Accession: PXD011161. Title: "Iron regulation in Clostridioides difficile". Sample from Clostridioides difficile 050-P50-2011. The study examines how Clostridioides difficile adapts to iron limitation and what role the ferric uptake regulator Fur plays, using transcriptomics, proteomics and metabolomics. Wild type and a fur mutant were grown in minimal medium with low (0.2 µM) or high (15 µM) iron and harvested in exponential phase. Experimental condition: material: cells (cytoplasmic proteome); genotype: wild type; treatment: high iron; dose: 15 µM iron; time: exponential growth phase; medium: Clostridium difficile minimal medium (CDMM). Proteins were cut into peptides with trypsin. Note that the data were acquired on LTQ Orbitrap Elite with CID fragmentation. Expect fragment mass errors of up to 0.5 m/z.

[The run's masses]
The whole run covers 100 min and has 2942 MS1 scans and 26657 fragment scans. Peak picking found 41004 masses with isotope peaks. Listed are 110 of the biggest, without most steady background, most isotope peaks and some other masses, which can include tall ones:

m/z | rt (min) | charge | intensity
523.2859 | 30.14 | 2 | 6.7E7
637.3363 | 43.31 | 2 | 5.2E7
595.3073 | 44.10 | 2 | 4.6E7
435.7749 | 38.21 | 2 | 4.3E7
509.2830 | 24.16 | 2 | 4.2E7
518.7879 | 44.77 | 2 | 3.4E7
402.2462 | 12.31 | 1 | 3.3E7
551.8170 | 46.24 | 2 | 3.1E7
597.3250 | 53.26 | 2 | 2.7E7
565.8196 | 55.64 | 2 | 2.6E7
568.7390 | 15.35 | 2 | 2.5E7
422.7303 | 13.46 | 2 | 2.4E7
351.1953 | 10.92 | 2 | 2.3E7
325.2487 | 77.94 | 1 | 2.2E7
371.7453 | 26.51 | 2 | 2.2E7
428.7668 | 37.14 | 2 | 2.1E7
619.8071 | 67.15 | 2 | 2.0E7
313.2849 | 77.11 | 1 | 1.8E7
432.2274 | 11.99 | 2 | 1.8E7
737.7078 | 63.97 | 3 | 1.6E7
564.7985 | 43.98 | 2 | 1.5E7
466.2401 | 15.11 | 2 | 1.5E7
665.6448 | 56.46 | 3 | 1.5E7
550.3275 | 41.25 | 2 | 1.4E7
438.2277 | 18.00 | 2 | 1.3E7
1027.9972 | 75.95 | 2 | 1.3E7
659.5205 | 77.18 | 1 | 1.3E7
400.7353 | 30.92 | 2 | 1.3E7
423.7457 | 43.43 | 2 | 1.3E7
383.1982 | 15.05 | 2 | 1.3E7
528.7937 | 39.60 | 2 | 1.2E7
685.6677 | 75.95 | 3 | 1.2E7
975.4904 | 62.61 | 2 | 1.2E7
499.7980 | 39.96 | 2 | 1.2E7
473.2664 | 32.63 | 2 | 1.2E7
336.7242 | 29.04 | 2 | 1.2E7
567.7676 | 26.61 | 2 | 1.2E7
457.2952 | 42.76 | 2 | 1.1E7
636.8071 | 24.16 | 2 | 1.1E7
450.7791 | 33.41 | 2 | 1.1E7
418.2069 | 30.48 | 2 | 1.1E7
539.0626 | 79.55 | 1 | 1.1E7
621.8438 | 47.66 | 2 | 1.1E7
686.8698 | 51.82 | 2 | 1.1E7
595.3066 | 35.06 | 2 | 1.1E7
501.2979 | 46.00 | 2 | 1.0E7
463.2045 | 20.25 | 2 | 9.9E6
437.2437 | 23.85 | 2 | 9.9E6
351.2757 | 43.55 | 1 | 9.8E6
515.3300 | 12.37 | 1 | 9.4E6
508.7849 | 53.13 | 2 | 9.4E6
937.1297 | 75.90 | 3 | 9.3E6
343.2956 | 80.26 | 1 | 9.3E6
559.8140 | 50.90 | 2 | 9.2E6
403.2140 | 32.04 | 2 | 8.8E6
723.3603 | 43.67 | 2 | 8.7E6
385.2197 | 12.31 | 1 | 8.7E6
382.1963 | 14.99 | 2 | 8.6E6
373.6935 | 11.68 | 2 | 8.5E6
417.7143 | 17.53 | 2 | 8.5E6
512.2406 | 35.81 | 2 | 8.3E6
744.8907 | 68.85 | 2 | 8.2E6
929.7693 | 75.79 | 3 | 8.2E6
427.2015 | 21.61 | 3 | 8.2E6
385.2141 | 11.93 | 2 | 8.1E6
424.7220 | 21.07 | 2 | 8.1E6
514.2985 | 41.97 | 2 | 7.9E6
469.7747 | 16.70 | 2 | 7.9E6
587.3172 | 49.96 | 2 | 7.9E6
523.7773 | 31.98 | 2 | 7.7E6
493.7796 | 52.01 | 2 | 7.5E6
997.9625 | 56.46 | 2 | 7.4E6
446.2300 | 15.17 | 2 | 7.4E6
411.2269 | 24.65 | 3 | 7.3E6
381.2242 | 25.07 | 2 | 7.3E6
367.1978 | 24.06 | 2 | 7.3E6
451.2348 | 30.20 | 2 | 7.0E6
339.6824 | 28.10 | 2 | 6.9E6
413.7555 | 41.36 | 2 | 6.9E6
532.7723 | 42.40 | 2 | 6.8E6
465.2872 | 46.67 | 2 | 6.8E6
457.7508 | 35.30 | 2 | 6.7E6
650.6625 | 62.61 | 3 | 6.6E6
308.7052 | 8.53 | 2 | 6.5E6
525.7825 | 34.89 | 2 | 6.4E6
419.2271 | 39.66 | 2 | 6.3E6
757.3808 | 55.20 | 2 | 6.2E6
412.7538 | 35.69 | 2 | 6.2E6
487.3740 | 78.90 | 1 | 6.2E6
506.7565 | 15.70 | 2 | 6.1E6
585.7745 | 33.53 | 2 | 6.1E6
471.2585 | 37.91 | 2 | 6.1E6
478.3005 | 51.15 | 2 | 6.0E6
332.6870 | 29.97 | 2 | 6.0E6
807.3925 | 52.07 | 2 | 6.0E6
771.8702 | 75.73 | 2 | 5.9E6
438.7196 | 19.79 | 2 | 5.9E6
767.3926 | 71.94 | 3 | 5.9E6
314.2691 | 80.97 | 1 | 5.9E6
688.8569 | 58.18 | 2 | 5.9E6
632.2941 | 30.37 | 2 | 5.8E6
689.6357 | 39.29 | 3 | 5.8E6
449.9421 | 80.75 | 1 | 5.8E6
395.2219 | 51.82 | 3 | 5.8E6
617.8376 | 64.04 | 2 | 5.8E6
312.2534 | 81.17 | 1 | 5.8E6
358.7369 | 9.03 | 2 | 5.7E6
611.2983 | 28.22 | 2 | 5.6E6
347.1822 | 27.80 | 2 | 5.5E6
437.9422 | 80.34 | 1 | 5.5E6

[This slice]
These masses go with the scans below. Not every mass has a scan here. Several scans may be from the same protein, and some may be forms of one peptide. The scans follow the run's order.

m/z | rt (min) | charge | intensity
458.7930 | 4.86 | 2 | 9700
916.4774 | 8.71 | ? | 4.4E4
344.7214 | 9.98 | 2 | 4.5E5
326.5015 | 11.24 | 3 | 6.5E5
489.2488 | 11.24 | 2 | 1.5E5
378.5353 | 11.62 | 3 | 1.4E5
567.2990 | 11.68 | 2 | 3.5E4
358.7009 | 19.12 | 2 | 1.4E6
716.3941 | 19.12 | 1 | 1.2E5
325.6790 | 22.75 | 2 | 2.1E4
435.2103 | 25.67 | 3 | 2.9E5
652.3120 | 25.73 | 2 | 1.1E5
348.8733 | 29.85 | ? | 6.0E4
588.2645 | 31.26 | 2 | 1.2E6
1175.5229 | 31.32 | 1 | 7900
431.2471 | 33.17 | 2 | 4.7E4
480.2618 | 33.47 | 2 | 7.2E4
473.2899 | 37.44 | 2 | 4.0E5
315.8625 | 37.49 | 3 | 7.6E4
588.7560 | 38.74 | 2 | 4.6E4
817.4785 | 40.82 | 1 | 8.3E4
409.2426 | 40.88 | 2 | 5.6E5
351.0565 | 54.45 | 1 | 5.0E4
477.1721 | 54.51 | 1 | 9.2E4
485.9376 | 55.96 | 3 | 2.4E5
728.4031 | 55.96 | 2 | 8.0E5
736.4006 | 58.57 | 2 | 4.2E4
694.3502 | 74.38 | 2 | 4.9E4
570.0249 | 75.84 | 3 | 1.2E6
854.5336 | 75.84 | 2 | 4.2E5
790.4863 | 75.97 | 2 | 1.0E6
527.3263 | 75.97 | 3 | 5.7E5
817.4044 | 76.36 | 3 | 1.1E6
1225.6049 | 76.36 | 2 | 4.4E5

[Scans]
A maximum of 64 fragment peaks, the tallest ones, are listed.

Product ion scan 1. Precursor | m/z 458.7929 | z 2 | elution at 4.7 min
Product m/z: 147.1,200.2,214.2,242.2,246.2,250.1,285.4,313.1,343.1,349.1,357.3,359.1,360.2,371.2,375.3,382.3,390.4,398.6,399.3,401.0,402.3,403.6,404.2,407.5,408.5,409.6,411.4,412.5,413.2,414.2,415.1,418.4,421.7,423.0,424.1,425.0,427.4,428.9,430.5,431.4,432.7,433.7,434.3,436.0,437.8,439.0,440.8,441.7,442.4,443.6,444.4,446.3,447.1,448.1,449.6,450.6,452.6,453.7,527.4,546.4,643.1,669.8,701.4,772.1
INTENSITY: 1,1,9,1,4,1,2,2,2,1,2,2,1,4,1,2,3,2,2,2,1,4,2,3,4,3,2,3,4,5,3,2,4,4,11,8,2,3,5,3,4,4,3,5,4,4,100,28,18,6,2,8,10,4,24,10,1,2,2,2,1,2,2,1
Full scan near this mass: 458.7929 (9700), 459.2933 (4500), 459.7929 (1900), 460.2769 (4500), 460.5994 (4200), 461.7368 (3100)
Top candidate: none found

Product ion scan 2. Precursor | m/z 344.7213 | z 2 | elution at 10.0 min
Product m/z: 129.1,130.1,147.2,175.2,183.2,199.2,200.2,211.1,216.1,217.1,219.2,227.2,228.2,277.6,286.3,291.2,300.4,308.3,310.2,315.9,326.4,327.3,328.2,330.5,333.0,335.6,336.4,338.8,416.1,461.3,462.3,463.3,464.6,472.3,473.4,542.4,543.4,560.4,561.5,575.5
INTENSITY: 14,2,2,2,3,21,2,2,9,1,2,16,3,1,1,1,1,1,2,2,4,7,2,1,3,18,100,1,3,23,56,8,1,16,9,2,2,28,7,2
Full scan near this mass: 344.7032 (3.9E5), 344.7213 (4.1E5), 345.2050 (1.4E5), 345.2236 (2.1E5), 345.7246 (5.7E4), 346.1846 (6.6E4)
Top candidate: KVGLSGK
Estimated probability: 85%
Competing matches: another sequence or form [15%]
Protein: Ferrous iron transport protein B (feoB2, Q180B7)
Peak identities: 461.3 y5; 560.4 y6; 129.1 y1-H2O; 211.1 b2-NH3; 335.6 precursor-H2O²⁺; 561.5 y6+i

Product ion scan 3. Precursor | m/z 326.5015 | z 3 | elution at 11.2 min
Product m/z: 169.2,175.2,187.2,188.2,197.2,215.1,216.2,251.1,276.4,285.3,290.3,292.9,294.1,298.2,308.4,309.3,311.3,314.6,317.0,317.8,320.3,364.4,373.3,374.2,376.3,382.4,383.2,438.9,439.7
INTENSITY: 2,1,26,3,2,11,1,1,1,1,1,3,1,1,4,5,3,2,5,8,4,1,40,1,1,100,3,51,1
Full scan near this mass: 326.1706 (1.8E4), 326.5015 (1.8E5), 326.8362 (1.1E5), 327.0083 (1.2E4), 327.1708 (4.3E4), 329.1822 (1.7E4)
Top candidate: TLESEKDR
Estimated probability: 98%
Protein: Ferrous iron transport protein B (feoB2, Q180B7)
Peak identities: 317.8 y5²⁺; 382.4 y6²⁺; 438.9 y7²⁺; 215.1 b2; 373.3 y6-H2O²⁺; 187.2 a2

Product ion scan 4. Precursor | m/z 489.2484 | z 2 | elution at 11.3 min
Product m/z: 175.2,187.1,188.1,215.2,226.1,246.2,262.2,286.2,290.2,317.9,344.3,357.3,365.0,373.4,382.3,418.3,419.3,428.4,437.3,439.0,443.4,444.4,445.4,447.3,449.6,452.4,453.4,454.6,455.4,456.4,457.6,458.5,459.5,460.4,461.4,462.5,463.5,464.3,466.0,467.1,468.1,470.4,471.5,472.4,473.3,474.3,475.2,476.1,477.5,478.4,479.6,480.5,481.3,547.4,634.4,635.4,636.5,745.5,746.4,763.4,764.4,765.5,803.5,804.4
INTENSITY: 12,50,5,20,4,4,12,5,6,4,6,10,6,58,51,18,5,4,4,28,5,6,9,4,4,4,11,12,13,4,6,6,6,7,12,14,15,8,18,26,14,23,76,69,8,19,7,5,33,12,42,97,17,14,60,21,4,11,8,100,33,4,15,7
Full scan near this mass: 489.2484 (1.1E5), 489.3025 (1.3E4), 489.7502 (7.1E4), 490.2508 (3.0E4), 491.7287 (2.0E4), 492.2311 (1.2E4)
The same neutral mass as scan 3, at another charge and at about the same time. Recurring here: that scan's b2, y5²⁺, y6²⁺ and y7²⁺.
Top candidate: TLESEKDR
Estimated probability: 99%
Protein: Ferrous iron transport protein B (feoB2, Q180B7)
Peak identities: 175.2 y1; 290.2 y2; 418.3 y3; 547.4 y4; 634.4 y5; 317.9 y5²⁺; 763.4 y6; 382.3 y6²⁺; 439.0 y7²⁺; 215.2 b2; 344.3 b3; 803.5 b7; 187.1 a2; 480.5 precursor-H2O²⁺; 419.3 y3+i; 635.4 y5+i; 764.4 y6+i; 804.4 b7+i

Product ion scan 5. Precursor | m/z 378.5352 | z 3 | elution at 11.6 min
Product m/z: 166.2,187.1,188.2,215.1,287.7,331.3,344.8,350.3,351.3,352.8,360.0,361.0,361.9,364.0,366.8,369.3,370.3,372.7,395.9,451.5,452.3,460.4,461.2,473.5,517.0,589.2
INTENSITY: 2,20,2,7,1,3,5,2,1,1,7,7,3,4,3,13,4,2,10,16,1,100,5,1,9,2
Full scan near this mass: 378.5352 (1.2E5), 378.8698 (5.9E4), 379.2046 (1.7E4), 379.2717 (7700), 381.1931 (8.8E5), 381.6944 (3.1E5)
Relative to scan 3, the neutral mass is about 156.10 Da heavier. The peaks in common include scan 3's b2. Shifted by that mass, divided by the ion's charge: scan 3's y5²⁺ to 395.9 (y6²⁺ here), y6²⁺ to 460.4 (y7²⁺ here), y7²⁺ to 517.0 (y8²⁺ here).
Top candidate: TLESEKDRR
Estimated probability: 99%
Protein: Ferrous iron transport protein B (feoB2, Q180B7)
Peak identities: 331.3 y2; 166.2 y2²⁺; 395.9 y6²⁺; 460.4 y7²⁺; 517.0 y8²⁺; 215.1 b2; 344.8 b6²⁺; 451.5 y7-H2O²⁺; 187.1 a2; 372.7 precursor-H2O³⁺

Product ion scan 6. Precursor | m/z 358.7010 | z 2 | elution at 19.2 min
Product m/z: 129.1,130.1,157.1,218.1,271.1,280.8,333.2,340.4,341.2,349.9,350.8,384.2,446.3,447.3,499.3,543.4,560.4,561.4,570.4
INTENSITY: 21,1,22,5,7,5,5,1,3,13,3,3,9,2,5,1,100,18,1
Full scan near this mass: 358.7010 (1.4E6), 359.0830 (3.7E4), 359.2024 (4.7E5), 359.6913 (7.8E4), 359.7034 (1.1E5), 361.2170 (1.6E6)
Top candidate: GVNIDAK
Estimated probability: 99%
Protein: Ferrous iron transport protein B (feoB2, Q180B7)
Peak identities: 218.1 y2; 333.2 y3; 446.3 y4; 560.4 y5; 280.8 y5²⁺; 157.1 b2; 271.1 b3; 384.2 b4; 499.3 b5; 570.4 b6; 129.1 a2 or y1-H2O; 349.9 precursor-H2O²⁺; 447.3 y4+i; 561.4 y5+i

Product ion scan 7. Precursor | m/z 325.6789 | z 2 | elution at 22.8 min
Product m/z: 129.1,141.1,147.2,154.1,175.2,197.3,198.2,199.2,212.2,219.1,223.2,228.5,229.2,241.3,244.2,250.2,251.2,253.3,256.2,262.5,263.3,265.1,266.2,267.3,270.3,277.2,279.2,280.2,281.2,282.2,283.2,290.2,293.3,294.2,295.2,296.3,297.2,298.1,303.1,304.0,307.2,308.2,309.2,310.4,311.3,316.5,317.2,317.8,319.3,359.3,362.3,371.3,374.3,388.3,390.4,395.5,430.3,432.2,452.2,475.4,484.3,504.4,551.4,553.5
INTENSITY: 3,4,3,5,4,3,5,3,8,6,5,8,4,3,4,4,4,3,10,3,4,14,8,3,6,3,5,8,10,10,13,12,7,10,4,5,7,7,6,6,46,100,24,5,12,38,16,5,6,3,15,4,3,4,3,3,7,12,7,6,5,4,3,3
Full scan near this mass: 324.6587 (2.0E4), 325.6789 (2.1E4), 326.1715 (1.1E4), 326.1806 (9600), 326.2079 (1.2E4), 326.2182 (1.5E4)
Top candidate: not identified

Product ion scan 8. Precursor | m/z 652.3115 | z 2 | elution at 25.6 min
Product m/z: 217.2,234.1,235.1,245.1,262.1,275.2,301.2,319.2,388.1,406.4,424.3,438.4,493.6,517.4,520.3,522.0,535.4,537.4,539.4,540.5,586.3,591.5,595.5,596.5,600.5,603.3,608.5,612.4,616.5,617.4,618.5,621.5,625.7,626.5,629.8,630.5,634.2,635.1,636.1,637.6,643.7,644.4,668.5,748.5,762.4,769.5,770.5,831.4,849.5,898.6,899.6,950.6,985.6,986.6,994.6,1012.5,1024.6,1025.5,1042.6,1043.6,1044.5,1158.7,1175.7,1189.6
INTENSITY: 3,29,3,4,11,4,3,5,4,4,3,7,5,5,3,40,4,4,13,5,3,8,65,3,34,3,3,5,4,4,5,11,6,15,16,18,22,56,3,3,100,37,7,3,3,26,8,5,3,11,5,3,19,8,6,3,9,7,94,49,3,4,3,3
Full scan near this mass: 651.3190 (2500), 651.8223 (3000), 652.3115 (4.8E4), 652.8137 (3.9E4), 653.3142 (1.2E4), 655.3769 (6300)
Top candidate: NFGSETETYKK
Estimated probability: 99%
Protein: Ferrous iron transport protein B (feoB2, Q180B7)
Peak identities: 275.2 y2; 438.4 y3; 539.4 y4; 668.5 y5; 769.5 y6; 898.6 y7; 985.6 y8; 1042.6 y9; 522.0 y9²⁺; 1189.6 y10; 595.5 y10²⁺; 262.1 b2; 319.2 b3; 406.4 b4; 535.4 b5; 1024.6 y9-H2O; 245.1 b2-NH3; 301.2 b3-H2O; 517.4 b5-H2O; 618.5 b6-H2O; 1012.5 b9-NH3; 234.1 a2; 643.7 precursor-H2O²⁺; 540.5 y4+i; 770.5 y6+i; 899.6 y7+i; 986.6 y8+i; 1043.6 y9+i

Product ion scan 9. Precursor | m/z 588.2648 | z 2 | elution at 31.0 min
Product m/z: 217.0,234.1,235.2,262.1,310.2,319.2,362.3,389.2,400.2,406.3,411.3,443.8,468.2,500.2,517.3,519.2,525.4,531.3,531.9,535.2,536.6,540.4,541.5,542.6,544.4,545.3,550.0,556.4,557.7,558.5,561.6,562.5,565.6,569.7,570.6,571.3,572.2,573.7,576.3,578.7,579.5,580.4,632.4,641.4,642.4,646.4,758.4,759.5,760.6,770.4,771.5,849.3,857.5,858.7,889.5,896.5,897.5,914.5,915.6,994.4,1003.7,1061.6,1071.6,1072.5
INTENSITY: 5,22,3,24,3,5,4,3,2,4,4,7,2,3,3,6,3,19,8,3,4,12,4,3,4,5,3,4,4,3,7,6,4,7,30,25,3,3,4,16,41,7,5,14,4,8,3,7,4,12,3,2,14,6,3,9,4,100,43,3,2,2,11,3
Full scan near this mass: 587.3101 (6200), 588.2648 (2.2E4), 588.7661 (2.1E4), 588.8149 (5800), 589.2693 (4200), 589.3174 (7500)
Against scan 8, the neutral mass is about 128.09 Da lighter. The peaks in common include scan 8's b2, b3, b4 and b5. Moved by the same mass: that scan's y3 to 310.2 (y2 here), y4 to 411.3 (y3 here), y5 to 540.4 (y4 here), y6 to 641.4 (y5 here), y7 to 770.4 (y6 here).
Top candidate: NFGSETETYK
Estimated probability: 99%
Protein: Ferrous iron transport protein B (feoB2, Q180B7)
Peak identities: 310.2 y2; 411.3 y3; 540.4 y4; 641.4 y5; 770.4 y6; 857.5 y7; 914.5 y8; 1061.6 y9; 531.3 y9²⁺; 262.1 b2; 319.2 b3; 406.3 b4; 535.2 b5; 896.5 y8-H2O; 389.2 b4-NH3; 517.3 b5-H2O; 234.1 a2; 579.5 precursor-H2O²⁺; 541.5 y4+i; 642.4 y5+i; 771.5 y6+i; 858.7 y7+i; 915.6 y8+i

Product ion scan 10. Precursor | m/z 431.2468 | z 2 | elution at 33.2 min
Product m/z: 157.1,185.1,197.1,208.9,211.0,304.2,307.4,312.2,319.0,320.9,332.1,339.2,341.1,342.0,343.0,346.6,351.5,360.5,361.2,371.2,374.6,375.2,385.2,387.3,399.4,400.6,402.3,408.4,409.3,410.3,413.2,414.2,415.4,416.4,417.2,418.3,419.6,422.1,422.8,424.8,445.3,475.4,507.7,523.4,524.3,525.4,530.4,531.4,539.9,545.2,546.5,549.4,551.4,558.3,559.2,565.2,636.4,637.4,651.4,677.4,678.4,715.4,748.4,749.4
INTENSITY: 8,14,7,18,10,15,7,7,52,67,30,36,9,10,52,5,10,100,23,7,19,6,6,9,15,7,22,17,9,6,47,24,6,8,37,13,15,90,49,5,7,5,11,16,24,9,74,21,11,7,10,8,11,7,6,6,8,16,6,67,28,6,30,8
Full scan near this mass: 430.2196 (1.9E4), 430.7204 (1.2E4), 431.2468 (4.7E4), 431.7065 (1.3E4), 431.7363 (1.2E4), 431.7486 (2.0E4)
Top candidate: IAM(+15.99)IIER
Estimated probability: 85%
Competing matches: another sequence or form [15%]
Protein: Uncharacterized protein (KRQ00_003236, A0A9P4DAG2)
Peak identities: 417.2 y3; 530.4 y4; 677.4 y5; 339.2 y5²⁺; 748.4 y6; 185.1 b2; 332.1 b3; 445.3 b4; 558.3 b5; 304.2 y2 or a3; 422.1 precursor-H2O²⁺; 418.3 y3+i; 531.4 y4+i; 678.4 y5+i; 749.4 y6+i

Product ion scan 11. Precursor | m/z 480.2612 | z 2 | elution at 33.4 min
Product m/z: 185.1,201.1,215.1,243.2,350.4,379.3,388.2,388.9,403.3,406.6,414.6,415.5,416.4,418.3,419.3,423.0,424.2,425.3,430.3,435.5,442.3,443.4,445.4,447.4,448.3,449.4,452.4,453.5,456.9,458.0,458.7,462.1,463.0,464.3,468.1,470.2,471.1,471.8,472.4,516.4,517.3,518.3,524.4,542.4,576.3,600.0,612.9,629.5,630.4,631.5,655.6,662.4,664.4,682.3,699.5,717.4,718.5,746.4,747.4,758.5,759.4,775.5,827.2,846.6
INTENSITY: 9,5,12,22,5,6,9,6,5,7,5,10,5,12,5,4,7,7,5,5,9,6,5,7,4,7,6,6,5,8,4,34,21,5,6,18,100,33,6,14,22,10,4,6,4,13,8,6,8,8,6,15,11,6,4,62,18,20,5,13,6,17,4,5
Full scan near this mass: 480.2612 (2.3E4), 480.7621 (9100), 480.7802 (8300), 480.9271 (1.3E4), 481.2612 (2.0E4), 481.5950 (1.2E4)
Top candidate: LESLVENR
Estimated probability: 98%
Protein: ABC transporter permease (KRQ00_002446, A0A9Q7SVV8)
Peak identities: 418.3 y3; 517.3 y4; 630.4 y5; 717.4 y6; 846.6 y7; 243.2 b2; 542.4 b5; 699.5 y6-H2O; 425.3 b4-H2O; 524.4 b5-H2O; 215.1 a2; 471.1 precursor-H2O²⁺; 518.3 y4+i; 718.5 y6+i

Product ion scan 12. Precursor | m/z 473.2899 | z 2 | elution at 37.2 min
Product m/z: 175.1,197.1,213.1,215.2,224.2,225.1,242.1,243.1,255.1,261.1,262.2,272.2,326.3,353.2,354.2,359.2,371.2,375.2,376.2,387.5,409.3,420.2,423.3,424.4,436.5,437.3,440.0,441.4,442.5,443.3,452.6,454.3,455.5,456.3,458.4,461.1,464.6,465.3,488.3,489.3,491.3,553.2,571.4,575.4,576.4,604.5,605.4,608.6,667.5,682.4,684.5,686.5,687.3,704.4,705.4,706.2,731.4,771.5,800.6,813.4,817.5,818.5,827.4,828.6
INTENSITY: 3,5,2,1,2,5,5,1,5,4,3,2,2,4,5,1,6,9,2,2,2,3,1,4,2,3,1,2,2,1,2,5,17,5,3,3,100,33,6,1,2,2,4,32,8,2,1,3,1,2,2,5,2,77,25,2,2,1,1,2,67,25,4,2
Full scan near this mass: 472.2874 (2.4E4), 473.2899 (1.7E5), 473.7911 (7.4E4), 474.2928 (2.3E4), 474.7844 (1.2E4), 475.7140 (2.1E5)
Top candidate: KLESILSR
Estimated probability: 99%
Protein: Ferrous iron transport protein B (feoB2, Q180B7)
Peak identities: 175.1 y1; 375.2 y3; 488.3 y4; 575.4 y5; 704.4 y6; 817.5 y7; 409.3 y7²⁺; 242.1 b2; 371.2 b3; 458.4 b4; 571.4 b5; 225.1 b2-NH3; 353.2 b3-H2O; 354.2 b3-NH3; 464.6 precursor-H2O²⁺; 376.2 y3+i; 489.3 y4+i; 576.4 y5+i; 705.4 y6+i; 818.5 y7+i

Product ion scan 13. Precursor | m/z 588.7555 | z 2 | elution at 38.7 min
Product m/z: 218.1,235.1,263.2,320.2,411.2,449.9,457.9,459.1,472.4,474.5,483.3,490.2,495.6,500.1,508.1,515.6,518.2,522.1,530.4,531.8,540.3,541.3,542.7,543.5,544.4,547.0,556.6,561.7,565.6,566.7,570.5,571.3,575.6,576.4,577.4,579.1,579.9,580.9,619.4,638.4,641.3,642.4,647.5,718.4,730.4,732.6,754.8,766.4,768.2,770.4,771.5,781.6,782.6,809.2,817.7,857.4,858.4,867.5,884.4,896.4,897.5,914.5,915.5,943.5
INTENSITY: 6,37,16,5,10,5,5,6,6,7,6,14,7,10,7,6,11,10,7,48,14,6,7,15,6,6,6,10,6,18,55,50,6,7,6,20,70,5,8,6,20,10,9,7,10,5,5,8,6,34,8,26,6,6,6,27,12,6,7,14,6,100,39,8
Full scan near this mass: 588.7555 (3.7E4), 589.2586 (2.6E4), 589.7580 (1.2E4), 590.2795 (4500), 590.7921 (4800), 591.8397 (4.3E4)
Against scan 9, this peptide measures about 0.98 Da heavier. Recurring here: that scan's y3, y4, y5, y6, y7 and y8.
Top candidate: N(+0.98)FGSETETYK
Estimated probability: 85%
Competing matches: another sequence or form [15%]
Protein: Ferrous iron transport protein B (feoB2, Q180B7)
Peak identities: 411.2 y3; 540.3 y4; 641.3 y5; 770.4 y6; 857.4 y7; 914.5 y8; 457.9 y8²⁺; 263.2 b2; 320.2 b3; 766.4 b7; 867.5 b8; 896.4 y8-H2O; 518.2 b5-H2O; 235.1 a2; 579.9 precursor-H2O²⁺; 541.3 y4+i; 642.4 y5+i; 771.5 y6+i; 858.4 y7+i; 915.5 y8+i

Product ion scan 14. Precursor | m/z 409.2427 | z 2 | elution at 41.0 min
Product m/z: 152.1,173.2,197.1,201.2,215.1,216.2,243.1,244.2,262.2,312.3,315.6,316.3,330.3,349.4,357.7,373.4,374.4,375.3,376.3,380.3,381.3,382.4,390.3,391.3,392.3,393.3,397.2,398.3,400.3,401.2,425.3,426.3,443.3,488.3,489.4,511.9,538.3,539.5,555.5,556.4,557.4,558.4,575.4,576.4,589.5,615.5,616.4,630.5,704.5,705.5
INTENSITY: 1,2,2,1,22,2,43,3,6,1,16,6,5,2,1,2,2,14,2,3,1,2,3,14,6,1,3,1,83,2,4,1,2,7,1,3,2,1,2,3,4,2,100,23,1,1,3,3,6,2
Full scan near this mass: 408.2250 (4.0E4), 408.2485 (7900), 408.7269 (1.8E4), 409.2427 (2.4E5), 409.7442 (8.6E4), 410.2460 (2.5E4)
Compared with scan 12, the neutral mass is about 128.09 Da lighter. Recurring here: scan 12's y3, y4, y5 and y6. Shifted by that mass: that scan's b3 to 243.1 (b2 here), b4 to 330.3 (b3 here), b5 to 443.3 (b4 here).
Top candidate: LESILSR
Estimated probability: 99%
Protein: Ferrous iron transport protein B (feoB2, Q180B7)
Peak identities: 262.2 y2; 375.3 y3; 488.3 y4; 575.4 y5; 704.5 y6; 243.1 b2; 330.3 b3; 443.3 b4; 556.4 b5; 557.4 y5-H2O; 425.3 b4-H2O; 215.1 a2; 400.3 precursor-H2O²⁺; 376.3 y3+i; 426.3 b4-H2O+i; 489.4 y4+i; 576.4 y5+i; 705.5 y6+i

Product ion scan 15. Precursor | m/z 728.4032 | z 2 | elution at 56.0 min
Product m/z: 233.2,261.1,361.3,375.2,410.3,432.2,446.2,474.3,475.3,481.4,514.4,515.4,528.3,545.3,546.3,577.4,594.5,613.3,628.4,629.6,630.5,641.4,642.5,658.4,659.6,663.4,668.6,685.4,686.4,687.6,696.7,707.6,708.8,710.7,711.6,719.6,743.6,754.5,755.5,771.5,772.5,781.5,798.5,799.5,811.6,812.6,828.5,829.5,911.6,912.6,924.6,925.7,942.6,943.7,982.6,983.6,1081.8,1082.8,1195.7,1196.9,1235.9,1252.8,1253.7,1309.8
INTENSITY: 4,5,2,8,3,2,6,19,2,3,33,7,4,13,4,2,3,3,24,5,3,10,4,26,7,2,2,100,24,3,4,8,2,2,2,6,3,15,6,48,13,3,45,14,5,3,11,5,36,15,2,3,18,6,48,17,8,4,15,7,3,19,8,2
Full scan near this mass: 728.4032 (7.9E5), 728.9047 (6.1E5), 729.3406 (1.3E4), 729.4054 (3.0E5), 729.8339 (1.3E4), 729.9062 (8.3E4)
Top candidate: M(+15.99)INVALLGNPNVGK
Estimated probability: 99%
Protein: Ferrous iron transport protein B (feoB2, Q180B7)
Peak identities: 514.4 y5; 628.4 y6; 685.4 y7; 798.5 y8; 911.6 y9; 982.6 y10; 1081.8 y11; 1195.7 y12; 261.1 b2; 375.2 b3; 474.3 b4; 545.3 b5; 658.4 b6; 771.5 b7; 828.5 b8; 942.6 b9; 1252.8 b12; 1309.8 b13; 781.5 y8-NH3; 528.3 b5-NH3; 641.4 b6-NH3; 754.5 b7-NH3; 811.6 b8-NH3; 924.6 b9-H2O; 925.7 b9-NH3; 1235.9 b12-NH3; 233.2 a2; 446.2 a4; 743.6 a7; 719.6 precursor-H2O²⁺; 475.3 b4+i; 515.4 y5+i; 546.3 b5+i; 629.6 y6+i; 642.5 b6-NH3+i; 659.6 b6+i; 686.4 y7+i; 755.5 b7-NH3+i; 772.5 b7+i; 799.5 y8+i; 812.6 b8-NH3+i; 829.5 b8+i; 912.6 y9+i; 943.7 b9+i; 983.6 y10+i; 1082.8 y11+i; 1196.9 y12+i; 1253.7 b12+i

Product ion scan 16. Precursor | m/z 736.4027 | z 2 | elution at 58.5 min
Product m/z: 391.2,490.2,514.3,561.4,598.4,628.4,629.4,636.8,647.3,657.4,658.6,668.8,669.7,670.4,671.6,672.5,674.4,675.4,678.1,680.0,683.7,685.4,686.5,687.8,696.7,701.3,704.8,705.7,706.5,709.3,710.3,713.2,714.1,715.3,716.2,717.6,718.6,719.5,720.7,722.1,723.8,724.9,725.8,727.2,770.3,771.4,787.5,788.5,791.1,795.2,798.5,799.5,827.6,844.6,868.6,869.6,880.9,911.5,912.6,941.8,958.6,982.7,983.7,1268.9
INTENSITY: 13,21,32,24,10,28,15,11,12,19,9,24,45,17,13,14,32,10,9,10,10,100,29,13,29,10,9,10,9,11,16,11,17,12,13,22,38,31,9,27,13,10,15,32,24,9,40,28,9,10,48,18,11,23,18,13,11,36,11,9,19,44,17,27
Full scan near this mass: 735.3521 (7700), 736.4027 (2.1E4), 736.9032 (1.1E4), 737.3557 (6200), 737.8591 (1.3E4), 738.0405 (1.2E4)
Compared with scan 15, this peptide measures about 16.00 Da heavier. Recurring here: that scan's y5, y6, y7, y8, y9 and y10. Shifted by that mass: scan 15's b3 to 391.2, b4 to 490.2, b5 to 561.4, b6 to 674.4, b7 to 787.5.
Top candidate: M(+31.99)INVALLGNPNVGK
Estimated probability: 85%
Competing matches: another sequence or form [15%]
Protein: Ferrous iron transport protein B (feoB2, Q180B7)
Peak identities: 514.3 y5; 628.4 y6; 685.4 y7; 798.5 y8; 911.5 y9; 982.7 y10; 598.4 y12²⁺; 391.2 b3; 490.2 b4; 561.4 b5; 674.4 b6; 787.5 b7; 844.6 b8; 958.6 b9; 1268.9 b12; 657.4 b6-NH3; 727.2 precursor-H2O²⁺; 629.4 y6+i; 658.6 b6-NH3+i; 675.4 b6+i; 686.5 y7+i; 799.5 y8+i; 912.6 y9+i; 983.7 y10+i

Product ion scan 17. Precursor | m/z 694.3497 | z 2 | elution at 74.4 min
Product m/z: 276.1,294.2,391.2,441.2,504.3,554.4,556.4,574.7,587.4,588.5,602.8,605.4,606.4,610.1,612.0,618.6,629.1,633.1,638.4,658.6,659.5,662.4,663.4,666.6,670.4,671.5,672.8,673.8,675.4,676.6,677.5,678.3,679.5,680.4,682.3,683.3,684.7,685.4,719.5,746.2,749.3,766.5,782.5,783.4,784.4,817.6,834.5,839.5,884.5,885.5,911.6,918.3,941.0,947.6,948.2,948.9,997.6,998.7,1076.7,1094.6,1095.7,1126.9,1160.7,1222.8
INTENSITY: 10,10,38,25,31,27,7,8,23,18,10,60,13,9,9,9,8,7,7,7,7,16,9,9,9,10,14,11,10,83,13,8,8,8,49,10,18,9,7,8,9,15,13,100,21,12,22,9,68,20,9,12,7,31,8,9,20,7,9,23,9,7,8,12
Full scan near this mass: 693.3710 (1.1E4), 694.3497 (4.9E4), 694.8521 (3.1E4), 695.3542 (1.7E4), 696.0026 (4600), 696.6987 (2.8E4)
Top candidate: NLYLTTQLM(+15.99)QF
Estimated probability: 99%
Protein: Ferrous iron transport protein B (feoB2, Q180B7)
Peak identities: 294.2 y2; 441.2 y3; 554.4 y4; 682.3 y5; 783.4 y6; 884.5 y7; 997.6 y8; 1160.7 y9; 391.2 b3; 504.3 b4; 605.4 b5; 834.5 b7; 947.6 b8; 1094.6 b9; 1222.8 b10; 276.1 y2-H2O; 587.4 b5-H2O; 1076.7 b9-H2O; 685.4 precursor-H2O²⁺; 606.4 b5+i; 683.3 y5+i; 784.4 y6+i; 885.5 y7+i; 998.7 y8+i; 1095.7 b9+i

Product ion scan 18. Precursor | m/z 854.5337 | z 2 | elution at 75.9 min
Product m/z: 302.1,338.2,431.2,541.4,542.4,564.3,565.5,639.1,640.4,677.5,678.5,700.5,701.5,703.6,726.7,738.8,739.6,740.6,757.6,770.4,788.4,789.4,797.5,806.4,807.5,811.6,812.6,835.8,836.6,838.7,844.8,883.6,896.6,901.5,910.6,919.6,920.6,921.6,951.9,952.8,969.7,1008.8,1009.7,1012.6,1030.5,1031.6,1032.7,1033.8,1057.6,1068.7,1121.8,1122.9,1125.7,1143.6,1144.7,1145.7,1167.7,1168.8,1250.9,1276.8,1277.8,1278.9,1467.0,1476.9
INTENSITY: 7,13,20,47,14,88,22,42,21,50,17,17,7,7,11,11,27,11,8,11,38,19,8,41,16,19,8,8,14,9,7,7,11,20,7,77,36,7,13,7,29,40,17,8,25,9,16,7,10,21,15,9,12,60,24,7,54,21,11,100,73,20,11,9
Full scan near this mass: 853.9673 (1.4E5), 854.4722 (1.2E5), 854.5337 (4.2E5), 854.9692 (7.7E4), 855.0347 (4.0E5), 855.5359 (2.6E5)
Top candidate: KLSEELGVIVVPIIAK
Estimated probability: 99%
Protein: Ferrous iron transport protein B (feoB2, Q180B7)
Peak identities: 541.4 y5; 640.4 y6; 739.6 y7; 1008.8 y10; 1121.8 y11; 1250.9 y12; 1467.0 y14; 700.5 b6; 757.6 b7; 969.7 b9; 1068.7 b10; 1167.7 b11; 542.4 y5+i; 701.5 b6+i; 740.6 y7+i; 1009.7 y10+i; 1122.9 y11+i; 1168.8 b11+i

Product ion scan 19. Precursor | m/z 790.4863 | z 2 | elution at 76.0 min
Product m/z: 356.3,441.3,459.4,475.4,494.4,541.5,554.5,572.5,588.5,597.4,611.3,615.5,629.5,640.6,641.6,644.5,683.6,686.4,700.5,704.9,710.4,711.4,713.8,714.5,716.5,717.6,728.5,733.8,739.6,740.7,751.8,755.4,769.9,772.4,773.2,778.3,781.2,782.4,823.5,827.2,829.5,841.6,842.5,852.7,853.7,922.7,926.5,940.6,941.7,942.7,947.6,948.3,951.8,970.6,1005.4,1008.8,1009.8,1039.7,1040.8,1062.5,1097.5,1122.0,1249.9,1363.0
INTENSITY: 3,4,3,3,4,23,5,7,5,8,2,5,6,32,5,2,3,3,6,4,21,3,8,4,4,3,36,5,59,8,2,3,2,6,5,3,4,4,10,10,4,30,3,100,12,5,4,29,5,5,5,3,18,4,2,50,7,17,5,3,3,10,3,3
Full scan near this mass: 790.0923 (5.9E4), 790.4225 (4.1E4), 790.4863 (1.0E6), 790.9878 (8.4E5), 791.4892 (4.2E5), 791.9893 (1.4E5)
Against scan 18, the neutral mass is about 128.09 Da lighter. Recurring here: scan 18's y5, y6, y7, y10 and y11. Moved by the same mass: that scan's b6 to 572.5 (b5 here), b7 to 629.5 (b6 here), b9 to 841.6 (b8 here), b10 to 940.6 (b9 here), b11 to 1039.7 (b10 here).
Top candidate: LSEELGVIVVPIIAK
Estimated probability: 99%
Protein: Ferrous iron transport protein B (feoB2, Q180B7)
Peak identities: 541.5 y5; 640.6 y6; 739.6 y7; 852.7 y8; 951.8 y9; 1008.8 y10; 1122.0 y11; 459.4 b4; 572.5 b5; 629.5 b6; 728.5 b7; 841.6 b8; 940.6 b9; 1039.7 b10; 1249.9 b12; 441.3 b4-H2O; 554.5 b5-H2O; 611.3 b6-H2O; 710.4 b7-H2O; 823.5 b8-H2O; 700.5 a7; 641.6 y6+i; 711.4 b7-H2O+i; 740.7 y7+i; 842.5 b8+i; 853.7 y8+i; 941.7 b9+i; 1009.8 y10+i; 1040.8 b10+i

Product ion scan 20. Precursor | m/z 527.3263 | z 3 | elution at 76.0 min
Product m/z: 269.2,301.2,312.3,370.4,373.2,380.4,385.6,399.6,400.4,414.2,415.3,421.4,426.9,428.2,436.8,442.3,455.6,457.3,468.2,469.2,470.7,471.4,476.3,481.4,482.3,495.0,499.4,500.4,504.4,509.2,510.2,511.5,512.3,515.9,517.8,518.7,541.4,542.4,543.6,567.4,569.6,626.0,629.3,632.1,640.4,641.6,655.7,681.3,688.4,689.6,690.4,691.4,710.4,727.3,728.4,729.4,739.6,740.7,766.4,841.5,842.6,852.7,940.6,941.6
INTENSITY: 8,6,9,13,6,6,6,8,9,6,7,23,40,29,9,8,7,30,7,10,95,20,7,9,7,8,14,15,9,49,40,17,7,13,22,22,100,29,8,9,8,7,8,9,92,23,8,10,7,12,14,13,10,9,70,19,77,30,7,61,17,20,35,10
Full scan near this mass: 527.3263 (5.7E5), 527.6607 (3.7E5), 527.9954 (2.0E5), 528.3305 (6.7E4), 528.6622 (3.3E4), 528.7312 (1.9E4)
The same neutral mass as scan 19, in a different charge state and at about the same time. The peaks in common include scan 19's b6, b7, b8, b9, y5, y6, y7 and y8.
Top candidate: LSEELGVIVVPIIAK
Estimated probability: 99%
Protein: Ferrous iron transport protein B (feoB2, Q180B7)
Peak identities: 541.4 y5; 640.4 y6; 739.6 y7; 370.4 y7²⁺; 852.7 y8; 426.9 y8²⁺; 476.3 y9²⁺; 626.0 y12²⁺; 690.4 y13²⁺; 629.3 b6; 728.4 b7; 841.5 b8; 421.4 b8²⁺; 940.6 b9; 470.7 b9²⁺; 710.4 b7-H2O; 511.5 b10-H2O²⁺; 542.4 y5+i; 641.6 y6+i; 729.4 b7+i; 740.7 y7+i; 842.6 b8+i; 941.6 b9+i

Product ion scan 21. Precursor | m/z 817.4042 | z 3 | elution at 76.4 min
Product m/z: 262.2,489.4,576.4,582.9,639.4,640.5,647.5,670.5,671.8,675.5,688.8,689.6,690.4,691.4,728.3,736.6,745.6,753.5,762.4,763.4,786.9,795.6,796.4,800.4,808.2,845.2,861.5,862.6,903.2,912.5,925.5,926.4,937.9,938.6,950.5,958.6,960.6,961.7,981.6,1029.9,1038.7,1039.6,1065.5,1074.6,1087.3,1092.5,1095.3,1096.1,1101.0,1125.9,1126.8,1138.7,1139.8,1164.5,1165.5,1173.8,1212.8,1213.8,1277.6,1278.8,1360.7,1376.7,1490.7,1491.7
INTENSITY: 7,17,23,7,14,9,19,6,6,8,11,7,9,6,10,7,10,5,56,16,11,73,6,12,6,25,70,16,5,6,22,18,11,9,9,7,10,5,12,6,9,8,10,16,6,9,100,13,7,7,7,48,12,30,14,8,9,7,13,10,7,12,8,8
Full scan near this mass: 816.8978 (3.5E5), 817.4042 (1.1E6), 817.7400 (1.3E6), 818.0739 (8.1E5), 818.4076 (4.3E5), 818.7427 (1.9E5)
Top candidate: SYLENEDVDVIVNVVDASNLSR
Estimated probability: 99%
Protein: Ferrous iron transport protein B (feoB2, Q180B7)
Peak identities: 262.2 y2; 489.4 y4; 576.4 y5; 647.5 y6; 762.4 y7; 861.5 y8; 960.6 y9; 1074.6 y10; 1173.8 y11; 800.4 y15²⁺; 950.5 b8; 1065.5 b9; 1164.5 b10; 1277.6 b11; 639.4 b11²⁺; 1376.7 b12; 688.8 b12²⁺; 1490.7 b13; 795.6 b14²⁺; 845.2 b15²⁺; 937.9 b17²⁺; 981.6 b18²⁺; 1038.7 b19²⁺; 1095.3 b20²⁺; 1138.7 b21²⁺; 763.4 y7+i; 862.6 y8+i; 961.7 y9+i; 1165.5 b10+i; 1491.7 b13+i

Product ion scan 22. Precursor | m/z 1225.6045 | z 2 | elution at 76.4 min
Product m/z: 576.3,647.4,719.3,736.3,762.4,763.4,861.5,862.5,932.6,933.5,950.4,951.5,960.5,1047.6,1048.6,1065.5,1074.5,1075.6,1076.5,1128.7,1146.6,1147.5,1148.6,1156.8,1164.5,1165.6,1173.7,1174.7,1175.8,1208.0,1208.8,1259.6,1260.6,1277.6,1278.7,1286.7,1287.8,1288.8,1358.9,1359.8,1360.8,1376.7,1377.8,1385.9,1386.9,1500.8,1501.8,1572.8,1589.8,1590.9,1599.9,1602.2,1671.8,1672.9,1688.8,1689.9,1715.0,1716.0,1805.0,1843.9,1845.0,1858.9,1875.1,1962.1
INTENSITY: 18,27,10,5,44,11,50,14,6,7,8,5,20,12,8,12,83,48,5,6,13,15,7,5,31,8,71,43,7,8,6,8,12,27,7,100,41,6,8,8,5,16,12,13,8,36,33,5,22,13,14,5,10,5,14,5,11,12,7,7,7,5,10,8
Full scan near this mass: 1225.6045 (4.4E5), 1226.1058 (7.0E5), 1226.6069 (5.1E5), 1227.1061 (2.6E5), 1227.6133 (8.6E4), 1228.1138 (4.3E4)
The same neutral mass as scan 21, at another charge and at about the same time. Shared peaks include that scan's b12, y5, y6, y7, y8, y9, y10 and y11.
Top candidate: SYLENEDVDVIVNVVDASNLSR
Estimated probability: 99%
Protein: Ferrous iron transport protein B (feoB2, Q180B7)
Peak identities: 576.3 y5; 647.4 y6; 762.4 y7; 861.5 y8; 960.5 y9; 1074.5 y10; 1173.7 y11; 1286.7 y12; 1385.9 y13; 1500.8 y14; 1599.9 y15; 1715.0 y16; 1843.9 y17; 736.3 b6; 950.4 b8; 1065.5 b9; 1164.5 b10; 1277.6 b11; 1376.7 b12; 1589.8 b14; 1688.8 b15; 1875.1 b17; 1962.1 b18; 719.3 b6-NH3; 932.6 b8-H2O; 933.5 b8-NH3; 1047.6 b9-H2O; 1146.6 b10-H2O; 1147.5 b10-NH3; 1259.6 b11-H2O; 1260.6 b11-NH3; 1572.8 b14-NH3; 1671.8 b15-NH3; 763.4 y7+i; 862.5 y8+i; 951.5 b8+i; 1075.6 y10+i; 1148.6 b10-NH3+i; 1165.6 b10+i; 1174.7 y11+i; 1278.7 b11+i; 1287.8 y12+i; 1377.8 b12+i; 1386.9 y13+i; 1501.8 y14+i; 1590.9 b14+i; 1672.9 b15-NH3+i; 1689.9 b15+i; 1716.0 y16+i; 1845.0 y17+i

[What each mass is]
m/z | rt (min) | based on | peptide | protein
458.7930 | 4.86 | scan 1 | not assigned | -
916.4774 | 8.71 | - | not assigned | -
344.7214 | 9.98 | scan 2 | KVGLSGK | feoB2
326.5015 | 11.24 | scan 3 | TLESEKDR | feoB2
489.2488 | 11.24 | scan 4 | TLESEKDR | feoB2
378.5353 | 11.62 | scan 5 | TLESEKDRR | feoB2
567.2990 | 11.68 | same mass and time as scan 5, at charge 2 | TLESEKDRR | feoB2
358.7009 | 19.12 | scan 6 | GVNIDAK | feoB2
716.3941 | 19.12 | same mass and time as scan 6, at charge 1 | GVNIDAK | feoB2
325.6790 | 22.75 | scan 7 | not assigned | -
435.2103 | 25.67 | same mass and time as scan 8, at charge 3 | NFGSETETYKK | feoB2
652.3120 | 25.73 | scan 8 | NFGSETETYKK | feoB2
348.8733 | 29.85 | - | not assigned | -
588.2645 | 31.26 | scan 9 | NFGSETETYK | feoB2
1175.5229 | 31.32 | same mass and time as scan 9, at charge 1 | NFGSETETYK | feoB2
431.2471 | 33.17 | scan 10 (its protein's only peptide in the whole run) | IAM(+15.99)IIER | Uncharacterized protein (A0A9P4DAG2) (rests on one peptide)
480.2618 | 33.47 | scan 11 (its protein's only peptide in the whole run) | LESLVENR | ABC transporter permease (A0A9Q7SVV8) (rests on one peptide)
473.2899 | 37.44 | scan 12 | KLESILSR | feoB2
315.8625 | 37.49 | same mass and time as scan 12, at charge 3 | KLESILSR | feoB2
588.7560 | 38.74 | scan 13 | N(+0.98)FGSETETYK | feoB2
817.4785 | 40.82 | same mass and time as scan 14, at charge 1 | LESILSR | feoB2
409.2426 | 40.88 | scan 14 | LESILSR | feoB2
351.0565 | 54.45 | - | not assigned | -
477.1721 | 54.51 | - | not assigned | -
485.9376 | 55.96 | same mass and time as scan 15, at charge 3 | M(+15.99)INVALLGNPNVGK | feoB2
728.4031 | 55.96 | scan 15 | M(+15.99)INVALLGNPNVGK | feoB2
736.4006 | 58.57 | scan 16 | M(+31.99)INVALLGNPNVGK | feoB2
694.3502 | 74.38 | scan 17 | NLYLTTQLM(+15.99)QF | feoB2
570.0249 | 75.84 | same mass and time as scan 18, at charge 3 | KLSEELGVIVVPIIAK | feoB2
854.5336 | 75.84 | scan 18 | KLSEELGVIVVPIIAK | feoB2
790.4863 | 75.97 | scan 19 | LSEELGVIVVPIIAK | feoB2
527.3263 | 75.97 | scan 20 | LSEELGVIVVPIIAK | feoB2
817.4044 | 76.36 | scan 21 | SYLENEDVDVIVNVVDASNLSR | feoB2
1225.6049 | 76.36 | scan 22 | SYLENEDVDVIVNVVDASNLSR | feoB2

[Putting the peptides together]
- Scans 2, 3, 4, 5, 6, 8, 9, 12, 13, 14, 15, 16, 17, 18, 19, 20, 21 and 22: 13 peptides of Ferrous iron transport protein B (feoB2, Q180B7). These scans cover residues 1-14, 70-102, 120-142, 167-184, 311-317 and 338-346 of its 648 residues.